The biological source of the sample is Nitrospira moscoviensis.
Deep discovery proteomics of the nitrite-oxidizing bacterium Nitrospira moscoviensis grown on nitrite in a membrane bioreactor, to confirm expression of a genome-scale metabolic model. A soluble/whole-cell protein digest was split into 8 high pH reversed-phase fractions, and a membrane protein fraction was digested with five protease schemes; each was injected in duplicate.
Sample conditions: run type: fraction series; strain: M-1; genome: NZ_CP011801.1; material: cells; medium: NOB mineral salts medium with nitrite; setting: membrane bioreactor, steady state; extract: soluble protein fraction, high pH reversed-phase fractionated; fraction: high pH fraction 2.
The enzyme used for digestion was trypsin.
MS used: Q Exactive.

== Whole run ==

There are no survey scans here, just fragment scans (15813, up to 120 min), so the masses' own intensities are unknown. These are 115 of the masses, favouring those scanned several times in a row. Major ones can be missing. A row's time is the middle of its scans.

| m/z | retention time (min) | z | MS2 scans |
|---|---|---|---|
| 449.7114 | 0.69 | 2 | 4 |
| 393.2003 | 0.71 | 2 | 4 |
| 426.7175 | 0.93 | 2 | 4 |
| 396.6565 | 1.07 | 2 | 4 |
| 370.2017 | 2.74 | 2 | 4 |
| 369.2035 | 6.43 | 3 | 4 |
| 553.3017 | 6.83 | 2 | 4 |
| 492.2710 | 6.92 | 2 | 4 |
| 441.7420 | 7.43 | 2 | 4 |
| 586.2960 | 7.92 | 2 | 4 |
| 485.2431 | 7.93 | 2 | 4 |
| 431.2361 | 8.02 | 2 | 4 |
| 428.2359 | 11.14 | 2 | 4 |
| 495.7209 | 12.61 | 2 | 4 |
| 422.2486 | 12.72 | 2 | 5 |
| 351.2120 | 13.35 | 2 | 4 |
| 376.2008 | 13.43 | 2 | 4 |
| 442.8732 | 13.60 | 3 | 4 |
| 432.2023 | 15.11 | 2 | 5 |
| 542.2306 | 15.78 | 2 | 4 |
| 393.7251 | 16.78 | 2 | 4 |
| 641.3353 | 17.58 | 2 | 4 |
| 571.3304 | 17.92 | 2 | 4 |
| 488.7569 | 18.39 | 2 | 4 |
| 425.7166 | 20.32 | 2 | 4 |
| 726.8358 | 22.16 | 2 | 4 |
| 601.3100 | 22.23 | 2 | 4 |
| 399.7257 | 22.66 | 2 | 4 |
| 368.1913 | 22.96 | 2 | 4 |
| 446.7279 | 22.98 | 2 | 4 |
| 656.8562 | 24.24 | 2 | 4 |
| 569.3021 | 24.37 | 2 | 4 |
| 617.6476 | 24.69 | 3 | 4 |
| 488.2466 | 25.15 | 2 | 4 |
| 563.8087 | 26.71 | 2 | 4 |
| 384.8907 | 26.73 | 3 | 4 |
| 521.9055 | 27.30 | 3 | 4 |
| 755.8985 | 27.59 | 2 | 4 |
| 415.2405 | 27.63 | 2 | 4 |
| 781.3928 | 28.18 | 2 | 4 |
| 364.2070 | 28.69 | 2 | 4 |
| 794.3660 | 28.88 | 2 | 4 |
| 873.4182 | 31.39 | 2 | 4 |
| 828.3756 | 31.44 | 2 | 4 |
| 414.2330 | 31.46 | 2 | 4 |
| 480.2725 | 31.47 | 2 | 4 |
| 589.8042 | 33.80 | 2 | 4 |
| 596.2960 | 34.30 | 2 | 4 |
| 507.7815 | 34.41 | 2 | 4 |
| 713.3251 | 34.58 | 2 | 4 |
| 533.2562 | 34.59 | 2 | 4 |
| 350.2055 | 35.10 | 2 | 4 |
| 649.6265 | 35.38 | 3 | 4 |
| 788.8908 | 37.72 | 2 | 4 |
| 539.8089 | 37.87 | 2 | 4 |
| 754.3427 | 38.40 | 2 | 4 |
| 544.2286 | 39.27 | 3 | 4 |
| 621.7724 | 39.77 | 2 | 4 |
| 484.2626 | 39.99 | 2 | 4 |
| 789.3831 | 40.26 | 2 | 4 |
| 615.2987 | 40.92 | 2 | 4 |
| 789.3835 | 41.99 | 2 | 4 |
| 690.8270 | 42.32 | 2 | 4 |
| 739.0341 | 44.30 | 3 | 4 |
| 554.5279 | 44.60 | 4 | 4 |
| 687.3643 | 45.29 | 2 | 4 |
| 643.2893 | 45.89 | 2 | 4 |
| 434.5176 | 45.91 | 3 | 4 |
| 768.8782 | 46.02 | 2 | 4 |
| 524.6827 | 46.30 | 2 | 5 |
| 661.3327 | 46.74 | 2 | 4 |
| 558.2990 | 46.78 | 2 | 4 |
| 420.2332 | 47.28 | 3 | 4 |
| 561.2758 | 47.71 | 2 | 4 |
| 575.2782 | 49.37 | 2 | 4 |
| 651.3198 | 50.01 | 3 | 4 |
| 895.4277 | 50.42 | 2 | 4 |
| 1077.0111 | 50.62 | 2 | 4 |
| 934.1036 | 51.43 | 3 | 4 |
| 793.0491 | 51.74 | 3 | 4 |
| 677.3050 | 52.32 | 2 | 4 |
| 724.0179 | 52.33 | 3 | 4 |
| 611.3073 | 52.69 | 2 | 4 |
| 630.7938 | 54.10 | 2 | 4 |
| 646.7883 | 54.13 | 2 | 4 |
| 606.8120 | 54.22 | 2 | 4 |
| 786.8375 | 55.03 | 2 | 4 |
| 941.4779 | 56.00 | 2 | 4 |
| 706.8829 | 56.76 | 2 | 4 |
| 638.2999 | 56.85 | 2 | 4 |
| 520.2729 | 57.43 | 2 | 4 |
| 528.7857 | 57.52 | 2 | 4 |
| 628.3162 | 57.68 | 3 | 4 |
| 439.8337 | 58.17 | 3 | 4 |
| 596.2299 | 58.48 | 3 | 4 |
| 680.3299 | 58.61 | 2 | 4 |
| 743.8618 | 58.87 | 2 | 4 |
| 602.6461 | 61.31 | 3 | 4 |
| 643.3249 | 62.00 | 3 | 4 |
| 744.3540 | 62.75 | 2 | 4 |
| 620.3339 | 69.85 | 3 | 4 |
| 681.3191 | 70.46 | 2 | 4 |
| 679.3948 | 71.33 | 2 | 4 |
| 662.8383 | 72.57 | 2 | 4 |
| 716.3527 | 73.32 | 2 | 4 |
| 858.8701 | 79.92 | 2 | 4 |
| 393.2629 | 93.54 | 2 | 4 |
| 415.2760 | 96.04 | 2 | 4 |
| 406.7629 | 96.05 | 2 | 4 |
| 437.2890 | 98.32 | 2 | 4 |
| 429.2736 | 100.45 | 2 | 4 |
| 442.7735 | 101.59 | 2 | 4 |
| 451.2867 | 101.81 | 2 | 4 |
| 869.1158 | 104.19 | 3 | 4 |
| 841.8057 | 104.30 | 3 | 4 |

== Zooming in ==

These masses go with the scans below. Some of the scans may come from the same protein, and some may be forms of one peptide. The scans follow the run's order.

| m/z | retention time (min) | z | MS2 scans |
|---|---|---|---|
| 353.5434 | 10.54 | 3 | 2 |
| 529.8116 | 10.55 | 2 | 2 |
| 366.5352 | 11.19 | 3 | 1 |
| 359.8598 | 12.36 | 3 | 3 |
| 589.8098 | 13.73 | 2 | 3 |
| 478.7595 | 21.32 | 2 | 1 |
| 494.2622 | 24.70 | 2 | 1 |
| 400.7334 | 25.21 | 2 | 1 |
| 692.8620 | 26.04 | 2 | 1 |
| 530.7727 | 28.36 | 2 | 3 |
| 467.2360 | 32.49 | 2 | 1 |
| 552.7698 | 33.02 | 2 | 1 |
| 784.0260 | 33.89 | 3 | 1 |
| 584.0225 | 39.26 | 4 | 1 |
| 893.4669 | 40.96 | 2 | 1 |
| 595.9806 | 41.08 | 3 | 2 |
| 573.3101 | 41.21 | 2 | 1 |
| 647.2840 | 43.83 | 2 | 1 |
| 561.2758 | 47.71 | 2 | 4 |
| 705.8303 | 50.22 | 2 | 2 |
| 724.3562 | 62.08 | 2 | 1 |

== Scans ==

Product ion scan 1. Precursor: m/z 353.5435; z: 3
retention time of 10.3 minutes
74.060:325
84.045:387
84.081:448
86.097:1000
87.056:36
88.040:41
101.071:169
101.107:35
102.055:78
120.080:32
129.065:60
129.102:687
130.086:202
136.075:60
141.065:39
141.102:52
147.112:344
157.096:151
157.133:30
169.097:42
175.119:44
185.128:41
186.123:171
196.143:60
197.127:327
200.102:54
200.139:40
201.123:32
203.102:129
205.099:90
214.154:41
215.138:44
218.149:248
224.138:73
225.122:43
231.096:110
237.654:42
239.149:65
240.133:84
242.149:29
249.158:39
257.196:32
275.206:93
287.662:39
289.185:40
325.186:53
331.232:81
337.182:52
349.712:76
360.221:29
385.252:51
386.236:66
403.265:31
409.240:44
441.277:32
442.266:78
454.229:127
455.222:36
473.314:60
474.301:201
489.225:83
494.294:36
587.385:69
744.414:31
Likeliest peptide: QLTEIAQKK
P(correct): 99%
Protein: Large ribosomal subunit protein uL11 (rplK, A0A0K2G9T3)
Interpreted peaks: y1 147.11, y1^2 74.06, y2 275.21, y3 403.27, y4 474.30, y4^2 237.65, y5 587.39, y7^2 409.24, b2 242.15, y1-18 129.10, y1-17 130.09, y2-18 257.20, y3-18 385.25, y3-17 386.24, y6-18^2 349.71, b2-18 224.14, b2-17 225.12, b3-18 325.19, b4-18 454.23, a1 101.07, a2 214.15, int. IA-28 157.13, int. IA 185.13, int. LT-18 197.13, int. AQ 200.10, int. TE-28 203.10, int. LT 215.14, int. TE 231.10, int. IAQK 441.28, Imm-E-18 84.05, Imm-K-17 84.08, Imm-L/I 86.10, Imm-K 101.11, Imm-E 102.06

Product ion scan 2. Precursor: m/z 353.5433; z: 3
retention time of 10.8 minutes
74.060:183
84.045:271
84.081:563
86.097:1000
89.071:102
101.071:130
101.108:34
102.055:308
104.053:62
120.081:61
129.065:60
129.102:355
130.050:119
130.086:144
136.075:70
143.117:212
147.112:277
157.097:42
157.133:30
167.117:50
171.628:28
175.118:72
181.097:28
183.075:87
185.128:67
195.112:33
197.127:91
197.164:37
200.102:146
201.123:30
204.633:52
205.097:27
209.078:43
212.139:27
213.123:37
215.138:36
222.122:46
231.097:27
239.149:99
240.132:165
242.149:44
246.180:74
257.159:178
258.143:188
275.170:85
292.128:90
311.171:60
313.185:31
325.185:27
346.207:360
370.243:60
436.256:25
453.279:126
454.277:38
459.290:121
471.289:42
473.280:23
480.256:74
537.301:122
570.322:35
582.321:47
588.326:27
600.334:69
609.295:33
Likeliest peptide: KQLTEIAQK
P(correct): 99%
Protein: Large ribosomal subunit protein uL11 (rplK, A0A0K2G9T3)
Interpreted peaks: y1 147.11, y1^2 74.06, y2 275.17, y3 346.21, y4 459.29, b2 257.16, b3 370.24, b4 471.29, b5 600.33, y1-18 129.10, y1-17 130.09, y2-17 258.14, y5-18 570.32, b2-18 239.15, b2-17 240.13, b2-18^2 120.08, b4-18 453.28, b5-18 582.32, a1 101.11, int. IA-28 157.13, int. IA 185.13, int. LT-18 197.13, int. AQ 200.10, int. LT 215.14, int. TE 231.10, int. QL 242.15, int. IAQ 313.19, Imm-E-18 84.05, Imm-K-17 84.08, Imm-L/I 86.10, Imm-Q 101.07, Imm-E 102.06

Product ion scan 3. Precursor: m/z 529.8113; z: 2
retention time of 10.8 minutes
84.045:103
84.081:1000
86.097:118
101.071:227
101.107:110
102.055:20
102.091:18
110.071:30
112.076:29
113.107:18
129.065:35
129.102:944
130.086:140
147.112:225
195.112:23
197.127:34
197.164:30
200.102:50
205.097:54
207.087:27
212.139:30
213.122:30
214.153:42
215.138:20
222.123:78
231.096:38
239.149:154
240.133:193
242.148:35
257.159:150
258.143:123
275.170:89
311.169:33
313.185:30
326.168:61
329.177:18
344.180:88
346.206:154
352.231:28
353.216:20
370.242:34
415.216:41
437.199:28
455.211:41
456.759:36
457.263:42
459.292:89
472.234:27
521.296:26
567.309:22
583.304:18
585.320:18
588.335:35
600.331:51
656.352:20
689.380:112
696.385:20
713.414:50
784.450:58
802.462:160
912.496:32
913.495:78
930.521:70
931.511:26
The same neutral mass as scan 2, in a different charge state and at about the same time. The peaks in common include scan 2's b2, b3, b5, y1, y2, y3 and y4.
Likeliest peptide: KQLTEIAQK
P(correct): 99%
Protein: Large ribosomal subunit protein uL11 (rplK, A0A0K2G9T3)
Interpreted peaks: y1 147.11, y2 275.17, y3 346.21, y4 459.29, y5 588.34, y6 689.38, y7 802.46, y8 930.52, b2 257.16, b3 370.24, b5 600.33, b6 713.41, b7 784.45, b8^2 456.76, y1-18 129.10, y1-17 130.09, y2-17 258.14, y3-17 329.18, y8-17 913.50, b2-18 239.15, b2-17 240.13, b3-18 352.23, b3-17 353.22, b5-17 583.30, b6-17 696.39, a1 101.11, prec-17^2 521.30, int. LT-18 197.13, int. AQ 200.10, int. QL-28 214.15, int. LT 215.14, int. TE 231.10, int. QL 242.15, int. IAQ 313.19, int. LTE-18 326.17, int. LTE 344.18, int. TEIA 415.22, int. LTEI 457.26, int. QLTE 472.23, Imm-E-18 84.05, Imm-K-17 84.08, Imm-L/I 86.10, Imm-Q 101.07, Imm-E 102.06

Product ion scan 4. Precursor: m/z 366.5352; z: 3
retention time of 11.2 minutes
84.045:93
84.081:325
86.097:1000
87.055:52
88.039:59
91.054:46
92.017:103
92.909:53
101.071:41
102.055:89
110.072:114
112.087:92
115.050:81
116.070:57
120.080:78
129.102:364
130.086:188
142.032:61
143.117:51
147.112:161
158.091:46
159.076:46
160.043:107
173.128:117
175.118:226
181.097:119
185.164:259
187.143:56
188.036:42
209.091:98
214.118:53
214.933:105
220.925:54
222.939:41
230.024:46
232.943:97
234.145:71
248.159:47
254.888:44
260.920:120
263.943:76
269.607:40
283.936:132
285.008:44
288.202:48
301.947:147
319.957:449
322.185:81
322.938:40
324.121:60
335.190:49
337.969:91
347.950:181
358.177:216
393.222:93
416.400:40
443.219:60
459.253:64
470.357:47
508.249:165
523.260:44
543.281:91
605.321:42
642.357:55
Likeliest peptide: LVGGEGHITSK
P(correct): 99%
Protein: Putative Histidine kinase with N-terminal NAD-binding region (NITMOv2_0123, A0A0K2G6J5)
Interpreted peaks: y1 147.11, y2 234.15, y3 335.19, y6 642.36, y9^2 443.22, y1-18 129.10, y1-17 130.09, a2 185.16, int. VGG 214.12, Imm-E-18 84.05, Imm-K-17 84.08, Imm-L/I 86.10, Imm-E 102.06, Imm-H 110.07

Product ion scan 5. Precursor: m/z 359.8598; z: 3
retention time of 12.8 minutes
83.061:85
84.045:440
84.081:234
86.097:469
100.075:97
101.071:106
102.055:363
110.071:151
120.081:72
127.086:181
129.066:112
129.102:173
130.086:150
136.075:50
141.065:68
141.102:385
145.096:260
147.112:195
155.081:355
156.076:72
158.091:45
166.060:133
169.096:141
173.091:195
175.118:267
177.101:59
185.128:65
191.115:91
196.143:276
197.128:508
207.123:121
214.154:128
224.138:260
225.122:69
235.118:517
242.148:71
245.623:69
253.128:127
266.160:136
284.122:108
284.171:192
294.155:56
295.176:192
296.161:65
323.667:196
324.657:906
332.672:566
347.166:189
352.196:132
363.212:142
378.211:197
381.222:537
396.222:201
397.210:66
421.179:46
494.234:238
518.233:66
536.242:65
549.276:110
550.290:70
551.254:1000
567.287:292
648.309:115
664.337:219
Likeliest peptide: QLATPGEPHK
P(correct): 99%
Protein: DUF1579 domain-containing protein (NITMOv2_0449, A0A0K2G7H0)
Interpreted peaks: y1 147.11, y2 284.17, y3 381.22, y3^2 191.12, y5 567.29, y6 664.34, y6^2 332.67, b2 242.15, y1-18 129.10, y1-17 130.09, y2-18 266.16, y3-18 363.21, y5-18 549.28, y6-18^2 323.67, b2-18 224.14, b2-17 225.12, b3-18 295.18, b3-17 296.16, b4-18 396.22, b4-17 397.21, b6-18 550.29, a1 101.07, a2 214.15, int. PGE 284.12, int. GEPH 421.18, int. PGEPH 518.23, Imm-E-18 84.05, Imm-K-17 84.08, Imm-L/I 86.10, Imm-E 102.06, Imm-H 110.07
Apparently also in the isolation window: APGFGDR (2+, m/z 360.18): b2 169.10, y1 175.12, y3 347.17, y4 494.23, y5 551.25, y6 648.31

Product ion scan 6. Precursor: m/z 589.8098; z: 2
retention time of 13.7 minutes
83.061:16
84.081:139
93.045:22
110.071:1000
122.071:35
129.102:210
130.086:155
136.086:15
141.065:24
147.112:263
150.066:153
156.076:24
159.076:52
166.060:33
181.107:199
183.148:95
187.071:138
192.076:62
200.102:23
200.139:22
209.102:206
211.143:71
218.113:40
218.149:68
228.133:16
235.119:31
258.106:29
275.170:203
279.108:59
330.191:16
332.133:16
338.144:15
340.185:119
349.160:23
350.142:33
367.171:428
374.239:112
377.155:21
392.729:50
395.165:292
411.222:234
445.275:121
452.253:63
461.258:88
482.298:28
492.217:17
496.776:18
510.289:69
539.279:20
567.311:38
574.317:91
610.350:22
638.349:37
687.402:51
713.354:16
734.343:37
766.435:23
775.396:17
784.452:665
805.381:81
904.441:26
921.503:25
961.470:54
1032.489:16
Likeliest peptide: GEAHPIEAVGAK
P(correct): 99%
Protein: Ketol-acid reductoisomerase (NADP(+)) (ilvC, A0A0K2G8M2)
Interpreted peaks: y1 147.11, y2 218.15, y3 275.17, y4 374.24, y5 445.28, y6 574.32, y7 687.40, y8 784.45, y8^2 392.73, y9 921.50, y9^2 461.26, y10^2 496.78, b2 187.07, b3 258.11, b4 395.17, b5 492.22, b7 734.34, b8 805.38, b9 904.44, b10 961.47, y1-18 129.10, y1-17 130.09, y2-18 200.14, y8-18 766.44, y9-18^2 452.25, b4-18 377.16, a2 159.08, a4 367.17, int. AH-28 181.11, int. PI-28 183.15, int. AH 209.10, int. PI 211.14, int. AVG 228.13, int. HP 235.12, int. EAH 338.14, int. PIE 340.19, int. PIEA 411.22, int. PIEAV 510.29, int. PIEAVG 567.31, Imm-K-17 84.08, Imm-H 110.07

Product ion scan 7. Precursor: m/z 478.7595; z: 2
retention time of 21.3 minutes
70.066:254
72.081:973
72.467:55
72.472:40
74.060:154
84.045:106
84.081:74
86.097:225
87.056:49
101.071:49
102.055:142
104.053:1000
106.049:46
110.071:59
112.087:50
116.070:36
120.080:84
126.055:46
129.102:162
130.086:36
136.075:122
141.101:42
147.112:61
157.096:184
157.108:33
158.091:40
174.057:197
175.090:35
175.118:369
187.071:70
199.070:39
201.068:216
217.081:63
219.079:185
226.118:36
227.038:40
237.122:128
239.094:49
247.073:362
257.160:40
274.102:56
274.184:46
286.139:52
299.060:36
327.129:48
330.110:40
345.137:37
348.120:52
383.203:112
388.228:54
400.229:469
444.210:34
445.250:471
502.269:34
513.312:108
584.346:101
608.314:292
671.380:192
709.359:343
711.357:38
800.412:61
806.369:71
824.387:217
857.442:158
Likeliest peptide: VGESAIPQR
P(correct): 99%
Protein: DNA 3'-5' helicase (NITMOv2_2264, A0A0K2GCJ6)
Interpreted peaks: y1 175.12, y3 400.23, y4 513.31, y4^2 257.16, y5 584.35, y6 671.38, y8 857.44, b2 157.10, b3 286.14, b5 444.21, y1-18 157.11, y1-17 158.09, y3-17 383.20, a2 129.10, int. GES 274.10, int. GESA 345.14, Imm-P 70.07, Imm-V 72.08, Imm-E-18 84.05, Imm-L/I 86.10, Imm-Q 101.07, Imm-E 102.06, Imm-R-17 112.09
Apparently also in the isolation window: MDTYGNVR (2+, m/z 478.22): b2 247.07, y2 274.18, b3 348.12, y3 388.23, y4 445.25, y5 608.31, y6 709.36, y7 824.39

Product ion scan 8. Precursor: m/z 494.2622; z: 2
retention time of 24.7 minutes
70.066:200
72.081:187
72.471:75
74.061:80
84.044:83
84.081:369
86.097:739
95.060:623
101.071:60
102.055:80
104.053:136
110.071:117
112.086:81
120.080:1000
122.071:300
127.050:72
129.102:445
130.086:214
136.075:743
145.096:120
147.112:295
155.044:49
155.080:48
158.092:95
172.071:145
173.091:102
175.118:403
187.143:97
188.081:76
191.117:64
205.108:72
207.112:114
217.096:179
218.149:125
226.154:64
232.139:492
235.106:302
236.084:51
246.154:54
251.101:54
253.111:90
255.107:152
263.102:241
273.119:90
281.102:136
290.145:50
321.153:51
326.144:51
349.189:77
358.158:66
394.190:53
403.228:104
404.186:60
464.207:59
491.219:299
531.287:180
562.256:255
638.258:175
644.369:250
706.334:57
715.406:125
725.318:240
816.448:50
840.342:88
Likeliest peptide: GNTALQLDR
P(correct): 99%
Protein: HTH luxR-type domain-containing protein (NITMOv2_0968, A0A0K2G8Z9)
Interpreted peaks: y1 175.12, y2 290.15, y3 403.23, y4 531.29, y5 644.37, y6 715.41, y7 816.45, b2 172.07, b3 273.12, y1-17 158.09, b2-17 155.04, b3-18 255.11, b4-18 326.14, Imm-T 74.06, Imm-Q-17 84.04, Imm-L/I 86.10, Imm-Q 101.07, Imm-R-17 112.09

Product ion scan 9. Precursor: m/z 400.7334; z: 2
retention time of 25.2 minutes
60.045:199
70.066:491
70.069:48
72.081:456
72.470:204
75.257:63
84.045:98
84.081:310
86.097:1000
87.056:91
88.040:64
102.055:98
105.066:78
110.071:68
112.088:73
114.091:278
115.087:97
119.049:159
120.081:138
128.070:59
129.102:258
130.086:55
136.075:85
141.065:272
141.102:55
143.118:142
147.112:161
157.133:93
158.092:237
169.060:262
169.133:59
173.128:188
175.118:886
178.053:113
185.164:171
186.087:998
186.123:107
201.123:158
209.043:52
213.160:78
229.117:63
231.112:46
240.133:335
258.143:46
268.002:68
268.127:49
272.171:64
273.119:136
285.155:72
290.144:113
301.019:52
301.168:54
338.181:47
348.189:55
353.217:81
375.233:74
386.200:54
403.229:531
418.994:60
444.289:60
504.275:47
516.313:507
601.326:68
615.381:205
Likeliest peptide: ANVLLDR
P(correct): 99%
Protein: Large ribosomal subunit protein bL20 (rplT, A0A0K2G7B9)
Interpreted peaks: y1 175.12, y2 290.14, y3 403.23, y4 516.31, y5 615.38, b2 186.09, b3 285.16, y2-17 273.12, y3-17 386.20, b2-17 169.06, b3-17 268.13, a2 158.09, int. VL-28 185.16, int. LD-28 201.12, int. VL 213.16, int. LD 229.12, Imm-V 72.08, Imm-L/I 86.10, Imm-N 87.06, Imm-D 88.04, Imm-R-17 112.09

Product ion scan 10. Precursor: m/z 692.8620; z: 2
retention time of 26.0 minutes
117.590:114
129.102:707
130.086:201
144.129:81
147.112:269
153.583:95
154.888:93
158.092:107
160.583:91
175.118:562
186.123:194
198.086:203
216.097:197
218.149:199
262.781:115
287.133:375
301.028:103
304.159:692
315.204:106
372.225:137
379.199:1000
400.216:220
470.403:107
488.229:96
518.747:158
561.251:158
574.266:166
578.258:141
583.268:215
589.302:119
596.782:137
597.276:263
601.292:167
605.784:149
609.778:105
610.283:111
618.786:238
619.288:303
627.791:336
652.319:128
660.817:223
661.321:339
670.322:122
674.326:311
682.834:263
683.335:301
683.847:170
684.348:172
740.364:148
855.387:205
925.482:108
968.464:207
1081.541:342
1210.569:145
Likeliest peptide: GSAALLDRPAEER
P(correct): 99%
Protein: DNA 3'-5' helicase (NITMOv2_2264, A0A0K2GCJ6)
Interpreted peaks: y1 175.12, y2 304.16, y5 601.29, y6^2 379.20, b3 216.10, b4 287.13, b5 400.22, y1-17 158.09, y6-17 740.36, y7-17 855.39, y8-17 968.46, b3-18 198.09, a5 372.23, prec-18^2 683.85, prec-17^2 684.35

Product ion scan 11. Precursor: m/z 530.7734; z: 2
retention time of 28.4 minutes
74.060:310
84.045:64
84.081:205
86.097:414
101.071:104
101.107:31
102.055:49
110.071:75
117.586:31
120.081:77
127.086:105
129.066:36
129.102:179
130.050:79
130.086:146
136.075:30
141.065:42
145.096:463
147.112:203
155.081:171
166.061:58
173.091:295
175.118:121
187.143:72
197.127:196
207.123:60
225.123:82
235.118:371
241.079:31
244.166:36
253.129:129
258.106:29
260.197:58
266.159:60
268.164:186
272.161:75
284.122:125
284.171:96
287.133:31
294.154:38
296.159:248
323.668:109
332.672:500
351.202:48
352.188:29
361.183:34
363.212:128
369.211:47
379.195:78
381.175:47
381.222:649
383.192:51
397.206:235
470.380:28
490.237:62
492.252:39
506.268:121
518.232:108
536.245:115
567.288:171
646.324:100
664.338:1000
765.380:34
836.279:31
Compared with scan 5, the neutral mass is about 17.03 Da lighter. Recurring here: scan 5's y1, y2, y3, y5, y6 and y6^2. Moved by the same mass: scan 5's b2 to 225.12.
Likeliest peptide: [Gln->pyro-Glu]-QLATPGEPHK
P(correct): 99%
Protein: DUF1579 domain-containing protein (NITMOv2_0449, A0A0K2G7H0)
Interpreted peaks: y1 147.11, y2 284.17, y3 381.22, y5 567.29, y6 664.34, y6^2 332.67, y7 765.38, y7^2 383.19, b2 225.12, b3 296.16, b4 397.21, y1-18 129.10, y1-17 130.09, y2-18 266.16, y3-18 363.21, y4-18 492.25, y6-18 646.32, y6-18^2 323.67, b4-18 379.20, a1 84.05, a2 197.13, a3 268.16, a4 369.21, int. PG-28 127.09, int. AT-28 145.10, int. PG 155.08, int. AT 173.09, int. PH-28 207.12, int. PH 235.12, int. PGE 284.12, int. PGEP 381.18, int. PGEPH 518.23, Imm-T 74.06, Imm-K-17 84.08, Imm-L/I 86.10, Imm-Q 101.07, Imm-K 101.11, Imm-E 102.06, Imm-H 110.07

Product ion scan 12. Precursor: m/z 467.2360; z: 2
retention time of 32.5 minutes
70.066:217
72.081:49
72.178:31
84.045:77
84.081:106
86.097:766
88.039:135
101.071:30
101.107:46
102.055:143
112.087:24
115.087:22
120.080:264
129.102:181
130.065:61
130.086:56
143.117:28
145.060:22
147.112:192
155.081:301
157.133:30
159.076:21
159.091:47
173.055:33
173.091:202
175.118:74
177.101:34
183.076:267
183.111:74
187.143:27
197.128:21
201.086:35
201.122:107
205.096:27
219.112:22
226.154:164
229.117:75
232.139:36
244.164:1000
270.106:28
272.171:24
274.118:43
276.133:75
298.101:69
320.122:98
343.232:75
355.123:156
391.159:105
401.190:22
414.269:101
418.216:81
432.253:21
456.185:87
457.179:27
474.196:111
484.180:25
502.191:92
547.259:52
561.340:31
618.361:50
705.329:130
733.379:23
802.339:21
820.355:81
Likeliest peptide: EADGFAVPK
P(correct): 99%
Protein: Aspartyl/glutamyl-tRNA(Asn/Gln) amidotransferase subunit C (gatC, A0A0K2GFV1)
Interpreted peaks: y1 147.11, y2 244.16, y3 343.23, y4 414.27, y5 561.34, y6 618.36, y7 733.38, b2 201.09, y1-18 129.10, y1-17 130.09, y2-18 226.15, b2-18 183.08, b3-18 298.10, b4-18 355.12, b5-18 502.19, a1 102.06, a2 173.09, int. DG-28 145.06, int. DG 173.06, int. GF-28 177.10, int. VP 197.13, int. GF 205.10, int. FA 219.11, int. GFA 276.13, int. DGF 320.12, int. ADGF 391.16, Imm-P 70.07, Imm-V 72.08, Imm-E-18 84.05, Imm-K-17 84.08, Imm-D 88.04, Imm-K 101.11, Imm-F 120.08

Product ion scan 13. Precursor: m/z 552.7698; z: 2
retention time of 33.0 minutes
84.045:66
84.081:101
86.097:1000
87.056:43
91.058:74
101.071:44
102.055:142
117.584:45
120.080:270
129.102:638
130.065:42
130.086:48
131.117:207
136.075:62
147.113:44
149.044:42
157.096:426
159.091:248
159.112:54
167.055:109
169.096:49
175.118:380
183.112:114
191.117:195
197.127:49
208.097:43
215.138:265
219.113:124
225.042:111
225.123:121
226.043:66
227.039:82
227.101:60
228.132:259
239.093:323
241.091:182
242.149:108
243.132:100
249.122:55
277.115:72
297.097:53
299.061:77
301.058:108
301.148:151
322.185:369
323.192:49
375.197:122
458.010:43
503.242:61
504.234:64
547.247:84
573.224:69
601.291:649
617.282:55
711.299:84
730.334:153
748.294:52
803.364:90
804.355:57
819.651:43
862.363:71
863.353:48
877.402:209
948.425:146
Likeliest peptide: GVAFEPEAER
P(correct): 99%
Protein: Formate--tetrahydrofolate ligase (fhs, A0A0K2GHY3)
Interpreted peaks: y1 175.12, y4 504.23, y5^2 301.15, y7 877.40, y8 948.43, b2 157.10, b3 228.13, b4 375.20, b6 601.29, b7 730.33, a2 129.10, Imm-E-18 84.05, Imm-E 102.06, Imm-F 120.08

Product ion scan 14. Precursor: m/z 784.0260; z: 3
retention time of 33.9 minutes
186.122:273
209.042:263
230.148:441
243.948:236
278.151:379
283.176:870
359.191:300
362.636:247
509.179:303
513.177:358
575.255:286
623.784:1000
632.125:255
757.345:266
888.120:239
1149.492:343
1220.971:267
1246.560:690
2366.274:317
Likeliest peptide: TKEWM[Oxidation]EPGKPPAESEGTAEMK at M+1
P(correct): 90%
Protein: DUF1579 domain-containing protein (NITMOv2_0449, A0A0K2G7H0)
Interpreted peaks: y2 278.15, y11 1149.49, y11^2 575.26, y12 1246.56, y12^2 623.78, b2 230.15, b3 359.19, b6-64 757.35, int. GK 186.12, int. PGK 283.18

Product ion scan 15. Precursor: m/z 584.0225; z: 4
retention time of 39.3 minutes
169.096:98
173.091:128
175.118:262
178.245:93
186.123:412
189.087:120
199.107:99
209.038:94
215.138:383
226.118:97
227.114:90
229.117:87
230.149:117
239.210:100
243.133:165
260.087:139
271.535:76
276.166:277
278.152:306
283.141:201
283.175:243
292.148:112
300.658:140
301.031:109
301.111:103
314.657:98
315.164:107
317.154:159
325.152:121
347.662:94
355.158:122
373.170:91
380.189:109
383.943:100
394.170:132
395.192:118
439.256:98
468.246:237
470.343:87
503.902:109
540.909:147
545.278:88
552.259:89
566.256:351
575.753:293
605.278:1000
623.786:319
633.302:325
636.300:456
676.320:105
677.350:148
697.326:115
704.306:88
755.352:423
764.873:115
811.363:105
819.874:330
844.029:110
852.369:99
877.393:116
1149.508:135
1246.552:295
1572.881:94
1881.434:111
Likeliest peptide: TKEWMEPGKPPAESEGTAEMK
P(correct): 90%
Protein: DUF1579 domain-containing protein (NITMOv2_0449, A0A0K2G7H0)
Interpreted peaks: y2 278.15, y6 636.30, y8 852.37, y11 1149.51, y12 1246.55, y12^2 623.79, y15^2 764.87, b2 230.15, b4 545.28, b5 676.32, y11-18^2 566.26, b6-18^2 394.17, int. PGK 283.18, int. PPAE 395.19

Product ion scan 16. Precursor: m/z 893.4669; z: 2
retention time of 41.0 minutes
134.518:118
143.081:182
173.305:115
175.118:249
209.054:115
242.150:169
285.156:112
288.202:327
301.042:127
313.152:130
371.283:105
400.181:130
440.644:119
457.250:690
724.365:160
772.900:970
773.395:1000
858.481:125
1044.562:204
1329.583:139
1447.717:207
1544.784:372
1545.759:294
Likeliest peptide: AAVPSGASTGEKEAIELR
P(correct): 90%
Protein: Enolase (eno, A0A0K2GFS9)
Interpreted peaks: y1 175.12, y2 288.20, y9 1044.56, y14 1447.72, y14^2 724.37, y15 1544.78, y15^2 772.90, b2 143.08, b3 242.15, int. PSGAS 400.18, y15^2 isotope 773.40

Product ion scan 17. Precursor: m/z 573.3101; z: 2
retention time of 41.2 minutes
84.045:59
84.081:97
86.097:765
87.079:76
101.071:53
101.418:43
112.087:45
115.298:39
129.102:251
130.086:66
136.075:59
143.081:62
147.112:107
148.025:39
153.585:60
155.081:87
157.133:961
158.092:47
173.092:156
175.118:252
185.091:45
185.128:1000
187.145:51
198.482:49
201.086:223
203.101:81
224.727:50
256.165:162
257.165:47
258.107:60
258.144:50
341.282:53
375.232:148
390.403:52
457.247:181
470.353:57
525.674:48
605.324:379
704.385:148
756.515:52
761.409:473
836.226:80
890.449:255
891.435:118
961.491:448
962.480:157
Likeliest peptide: ALAEGVTESLR
P(correct): 99%
Protein: DNA 3'-5' helicase (NITMOv2_2264, A0A0K2GCJ6)
Interpreted peaks: y1 175.12, y3 375.23, y5 605.32, y6 704.39, y7 761.41, y8 890.45, y9 961.49, b2 185.13, b3 256.17, y1-17 158.09, a2 157.13, int. AE-28 173.09, int. AE 201.09, int. AEG 258.11, int. GVT 258.14, Imm-E-18 84.05, Imm-L/I 86.10, Imm-R-17 112.09

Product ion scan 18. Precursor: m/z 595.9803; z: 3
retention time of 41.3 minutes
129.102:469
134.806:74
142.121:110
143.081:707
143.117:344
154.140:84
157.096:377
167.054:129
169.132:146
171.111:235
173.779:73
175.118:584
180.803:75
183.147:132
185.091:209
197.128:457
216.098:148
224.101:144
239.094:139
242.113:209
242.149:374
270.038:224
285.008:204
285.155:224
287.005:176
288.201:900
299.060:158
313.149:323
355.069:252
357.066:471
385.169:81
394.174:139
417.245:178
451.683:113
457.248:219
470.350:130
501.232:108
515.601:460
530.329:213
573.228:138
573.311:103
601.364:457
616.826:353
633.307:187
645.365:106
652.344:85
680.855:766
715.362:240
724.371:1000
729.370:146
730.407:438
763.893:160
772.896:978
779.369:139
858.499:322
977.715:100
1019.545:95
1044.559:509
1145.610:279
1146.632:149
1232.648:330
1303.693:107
Same neutral mass as scan 16, in a different charge state and at about the same time. Shared peaks include that scan's b2, b3, y1, y2, y9, y14^2 and y15^2.
Likeliest peptide: AAVPSGASTGEKEAIELR
P(correct): 99%
Protein: Enolase (eno, A0A0K2GFS9)
Interpreted peaks: y1 175.12, y2 288.20, y3 417.25, y4 530.33, y5 601.36, y6 730.41, y7 858.50, y9 1044.56, y10 1145.61, y10^2 573.31, y11 1232.65, y11^2 616.83, y12^2 652.34, y13^2 680.86, y14^2 724.37, y15^2 772.90, y15^3 515.60, b2 143.08, b3 242.15, y14-18^2 715.36, y15-18^2 763.89, int. AV-28 143.12, int. PS-28 157.10, int. VP-28 169.13, int. AV 171.11, int. PS 185.09, int. VP 197.13, int. SGA 216.10, int. PSG-18 224.10, int. PSG 242.11, int. PSGA 313.15, int. PSGAST 501.23

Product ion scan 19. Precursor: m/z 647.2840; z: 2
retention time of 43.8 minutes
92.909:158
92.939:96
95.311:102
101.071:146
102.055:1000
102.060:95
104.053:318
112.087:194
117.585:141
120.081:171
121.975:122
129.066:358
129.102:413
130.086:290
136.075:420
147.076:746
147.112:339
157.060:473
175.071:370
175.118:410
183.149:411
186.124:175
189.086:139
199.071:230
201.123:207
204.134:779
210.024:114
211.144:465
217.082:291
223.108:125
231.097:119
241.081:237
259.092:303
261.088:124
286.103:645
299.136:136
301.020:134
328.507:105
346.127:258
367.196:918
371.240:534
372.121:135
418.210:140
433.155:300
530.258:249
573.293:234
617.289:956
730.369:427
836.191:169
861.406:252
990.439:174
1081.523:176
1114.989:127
Likeliest peptide: SSEEMISYYGK
P(correct): 99%
Protein: Enolase (eno, A0A0K2GFS9)
Interpreted peaks: y1 147.11, y2 204.13, y3 367.20, y4 530.26, y5 617.29, y6 730.37, y7 861.41, b2 175.07, b4 433.16, y1-18 129.10, y1-17 130.09, y2-18 186.12, b2-18 157.06, b3-18 286.10, a2 147.08, int. SE-28 189.09, int. SE-18 199.07, int. IS 201.12, int. SE 217.08, int. EE-28 231.10, int. EE-18 241.08, int. EE 259.09, int. EM 261.09, Imm-E 102.06, Imm-M 104.05, Imm-Y 136.08

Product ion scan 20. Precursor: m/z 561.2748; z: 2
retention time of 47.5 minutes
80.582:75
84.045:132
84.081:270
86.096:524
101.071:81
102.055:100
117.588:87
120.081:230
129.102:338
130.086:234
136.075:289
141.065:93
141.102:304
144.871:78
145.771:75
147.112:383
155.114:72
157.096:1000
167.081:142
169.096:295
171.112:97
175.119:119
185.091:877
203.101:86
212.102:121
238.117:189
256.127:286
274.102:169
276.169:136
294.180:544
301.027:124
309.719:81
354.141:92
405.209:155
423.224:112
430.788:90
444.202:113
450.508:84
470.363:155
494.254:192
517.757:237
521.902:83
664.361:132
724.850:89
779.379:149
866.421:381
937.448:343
Likeliest peptide: SPASDAVAEFK
P(correct): 99%
Protein: 4-alpha-glucanotransferase (malQ, A0A0K2G9G5)
Interpreted peaks: y1 147.11, y2 294.18, y3 423.22, y4 494.25, y6 664.36, y7 779.38, y8 866.42, y9 937.45, y10^2 517.76, b2 185.09, b3 256.13, y1-18 129.10, y1-17 130.09, y2-18 276.17, y3-18 405.21, b2-18 167.08, b3-18 238.12, a2 157.10, int. PA-28 141.10, int. PA 169.10, int. AV 171.11, int. ASD 274.10, Imm-E-18 84.05, Imm-K-17 84.08, Imm-E 102.06, Imm-F 120.08

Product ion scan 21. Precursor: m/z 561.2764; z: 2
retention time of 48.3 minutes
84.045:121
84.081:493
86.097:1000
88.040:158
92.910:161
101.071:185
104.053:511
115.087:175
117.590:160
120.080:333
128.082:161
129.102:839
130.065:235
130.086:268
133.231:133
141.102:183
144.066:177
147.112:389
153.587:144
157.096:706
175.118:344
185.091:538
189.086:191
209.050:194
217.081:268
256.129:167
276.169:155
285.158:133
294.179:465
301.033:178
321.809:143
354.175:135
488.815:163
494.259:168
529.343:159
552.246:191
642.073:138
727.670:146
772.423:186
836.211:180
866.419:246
Same precursor as scan 20. The peaks in common include that scan's b2, b3, y1, y2, y4 and y8.
Likeliest peptide: SPASDAVAEFK
P(correct): 99%
Protein: 4-alpha-glucanotransferase (malQ, A0A0K2G9G5)
Interpreted peaks: y1 147.11, y2 294.18, y4 494.26, y8 866.42, b2 185.09, b3 256.13, y1-18 129.10, y1-17 130.09, y2-18 276.17, a2 157.10, Imm-E-18 84.05, Imm-K-17 84.08, Imm-D 88.04, Imm-F 120.08

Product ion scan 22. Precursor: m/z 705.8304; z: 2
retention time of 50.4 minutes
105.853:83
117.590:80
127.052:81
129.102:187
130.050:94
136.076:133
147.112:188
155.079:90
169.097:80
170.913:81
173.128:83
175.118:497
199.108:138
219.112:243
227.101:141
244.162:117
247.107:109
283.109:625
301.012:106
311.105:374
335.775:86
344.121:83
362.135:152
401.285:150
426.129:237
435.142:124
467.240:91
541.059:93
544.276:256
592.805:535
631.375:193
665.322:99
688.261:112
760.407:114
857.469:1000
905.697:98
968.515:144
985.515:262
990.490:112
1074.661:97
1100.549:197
Likeliest peptide: M[Oxidation]YDQPETELLR
P(correct): 99%
Protein: 4-alpha-glucanotransferase (malQ, A0A0K2G9G5)
Interpreted peaks: y1 175.12, y3 401.29, y5 631.38, y7 857.47, y9 1100.55, b2 311.11, b3 426.13, b2-64 247.11, b3-64 362.14, a2 283.11, int. PE-28 199.11, int. PE 227.10, Imm-Y 136.08

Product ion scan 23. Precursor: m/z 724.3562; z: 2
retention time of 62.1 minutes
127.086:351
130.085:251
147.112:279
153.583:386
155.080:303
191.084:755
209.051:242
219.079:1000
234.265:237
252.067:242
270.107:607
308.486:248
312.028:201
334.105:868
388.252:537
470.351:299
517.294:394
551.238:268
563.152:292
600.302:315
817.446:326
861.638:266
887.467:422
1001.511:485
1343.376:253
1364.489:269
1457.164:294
Likeliest peptide: M[Oxidation]ADLNAADLEGAIK
P(correct): 99%
Protein: Large ribosomal subunit protein uL11 (rplK, A0A0K2G9T3)
Interpreted peaks: y1 147.11, y4 388.25, y5 517.29, y9 887.47, y10 1001.51, b2 219.08, b3 334.11, y1-17 130.09, b2-64 155.08, b3-64 270.11, a2 191.08

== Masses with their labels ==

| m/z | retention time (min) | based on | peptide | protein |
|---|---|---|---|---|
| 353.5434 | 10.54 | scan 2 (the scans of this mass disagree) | KQLTEIAQK | rplK |
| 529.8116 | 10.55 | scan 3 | KQLTEIAQK | rplK |
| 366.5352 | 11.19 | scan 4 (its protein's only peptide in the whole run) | LVGGEGHITSK | Putative Histidine kinase with N-terminal NAD-binding region (A0A0K2G6J5) (rests on one peptide) |
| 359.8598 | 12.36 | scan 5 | QLATPGEPHK | DUF1579 domain-containing protein (A0A0K2G7H0) |
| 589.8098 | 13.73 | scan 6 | GEAHPIEAVGAK | ilvC |
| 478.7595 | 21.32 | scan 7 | VGESAIPQR | DNA 3'-5' helicase (A0A0K2GCJ6) |
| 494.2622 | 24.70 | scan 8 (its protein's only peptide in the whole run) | GNTALQLDR | HTH luxR-type domain-containing protein (A0A0K2G8Z9) (rests on one peptide) |
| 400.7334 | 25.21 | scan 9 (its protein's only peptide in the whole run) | ANVLLDR | rplT (rests on one peptide) |
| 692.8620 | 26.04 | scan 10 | GSAALLDRPAEER | DNA 3'-5' helicase (A0A0K2GCJ6) |
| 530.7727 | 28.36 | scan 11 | [Gln->pyro-Glu]-QLATPGEPHK | DUF1579 domain-containing protein (A0A0K2G7H0) |
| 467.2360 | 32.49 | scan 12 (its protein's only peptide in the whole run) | EADGFAVPK | gatC (rests on one peptide) |
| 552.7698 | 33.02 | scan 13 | GVAFEPEAER | fhs |
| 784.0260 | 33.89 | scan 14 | TKEWM[Oxidation]EPGKPPAESEGTAEMK at M+1 | DUF1579 domain-containing protein (A0A0K2G7H0) |
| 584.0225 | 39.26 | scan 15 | TKEWMEPGKPPAESEGTAEMK | DUF1579 domain-containing protein (A0A0K2G7H0) |
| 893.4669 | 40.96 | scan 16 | AAVPSGASTGEKEAIELR | eno |
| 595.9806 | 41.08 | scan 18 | AAVPSGASTGEKEAIELR | eno |
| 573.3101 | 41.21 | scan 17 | ALAEGVTESLR | DNA 3'-5' helicase (A0A0K2GCJ6) |
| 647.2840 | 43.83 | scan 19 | SSEEMISYYGK | eno |
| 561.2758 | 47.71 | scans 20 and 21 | SPASDAVAEFK | malQ |
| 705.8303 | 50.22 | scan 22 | M[Oxidation]YDQPETELLR | malQ |
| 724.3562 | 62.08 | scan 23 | M[Oxidation]ADLNAADLEGAIK | rplK |

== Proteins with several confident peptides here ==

- Scans 1, 2, 3 and 23: 3 peptides of Large ribosomal subunit protein uL11 (rplK, A0A0K2G9T3). These scans cover residues 103-126 of its 141 residues.
- Scans 5, 11, 14 and 15: 2 peptides of DUF1579 domain-containing protein (NITMOv2_0449, A0A0K2G7H0). These scans cover residues 42-51 and 64-84 of its 203 residues.
- Scans 7, 10 and 17: 3 peptides of DNA 3'-5' helicase (NITMOv2_2264, A0A0K2GCJ6). These scans cover residues 272-284, 874-882 and 1002-1012 of its 1123 residues.
- Scans 16, 18 and 19: 2 peptides of Enolase (eno, A0A0K2GFS9). These scans cover residues 35-52 and 265-275 of its 428 residues.
- Scans 20, 21 and 22: 2 peptides of 4-alpha-glucanotransferase (malQ, A0A0K2G9G5). These scans cover residues 1-11 and 382-392 of its 749 residues.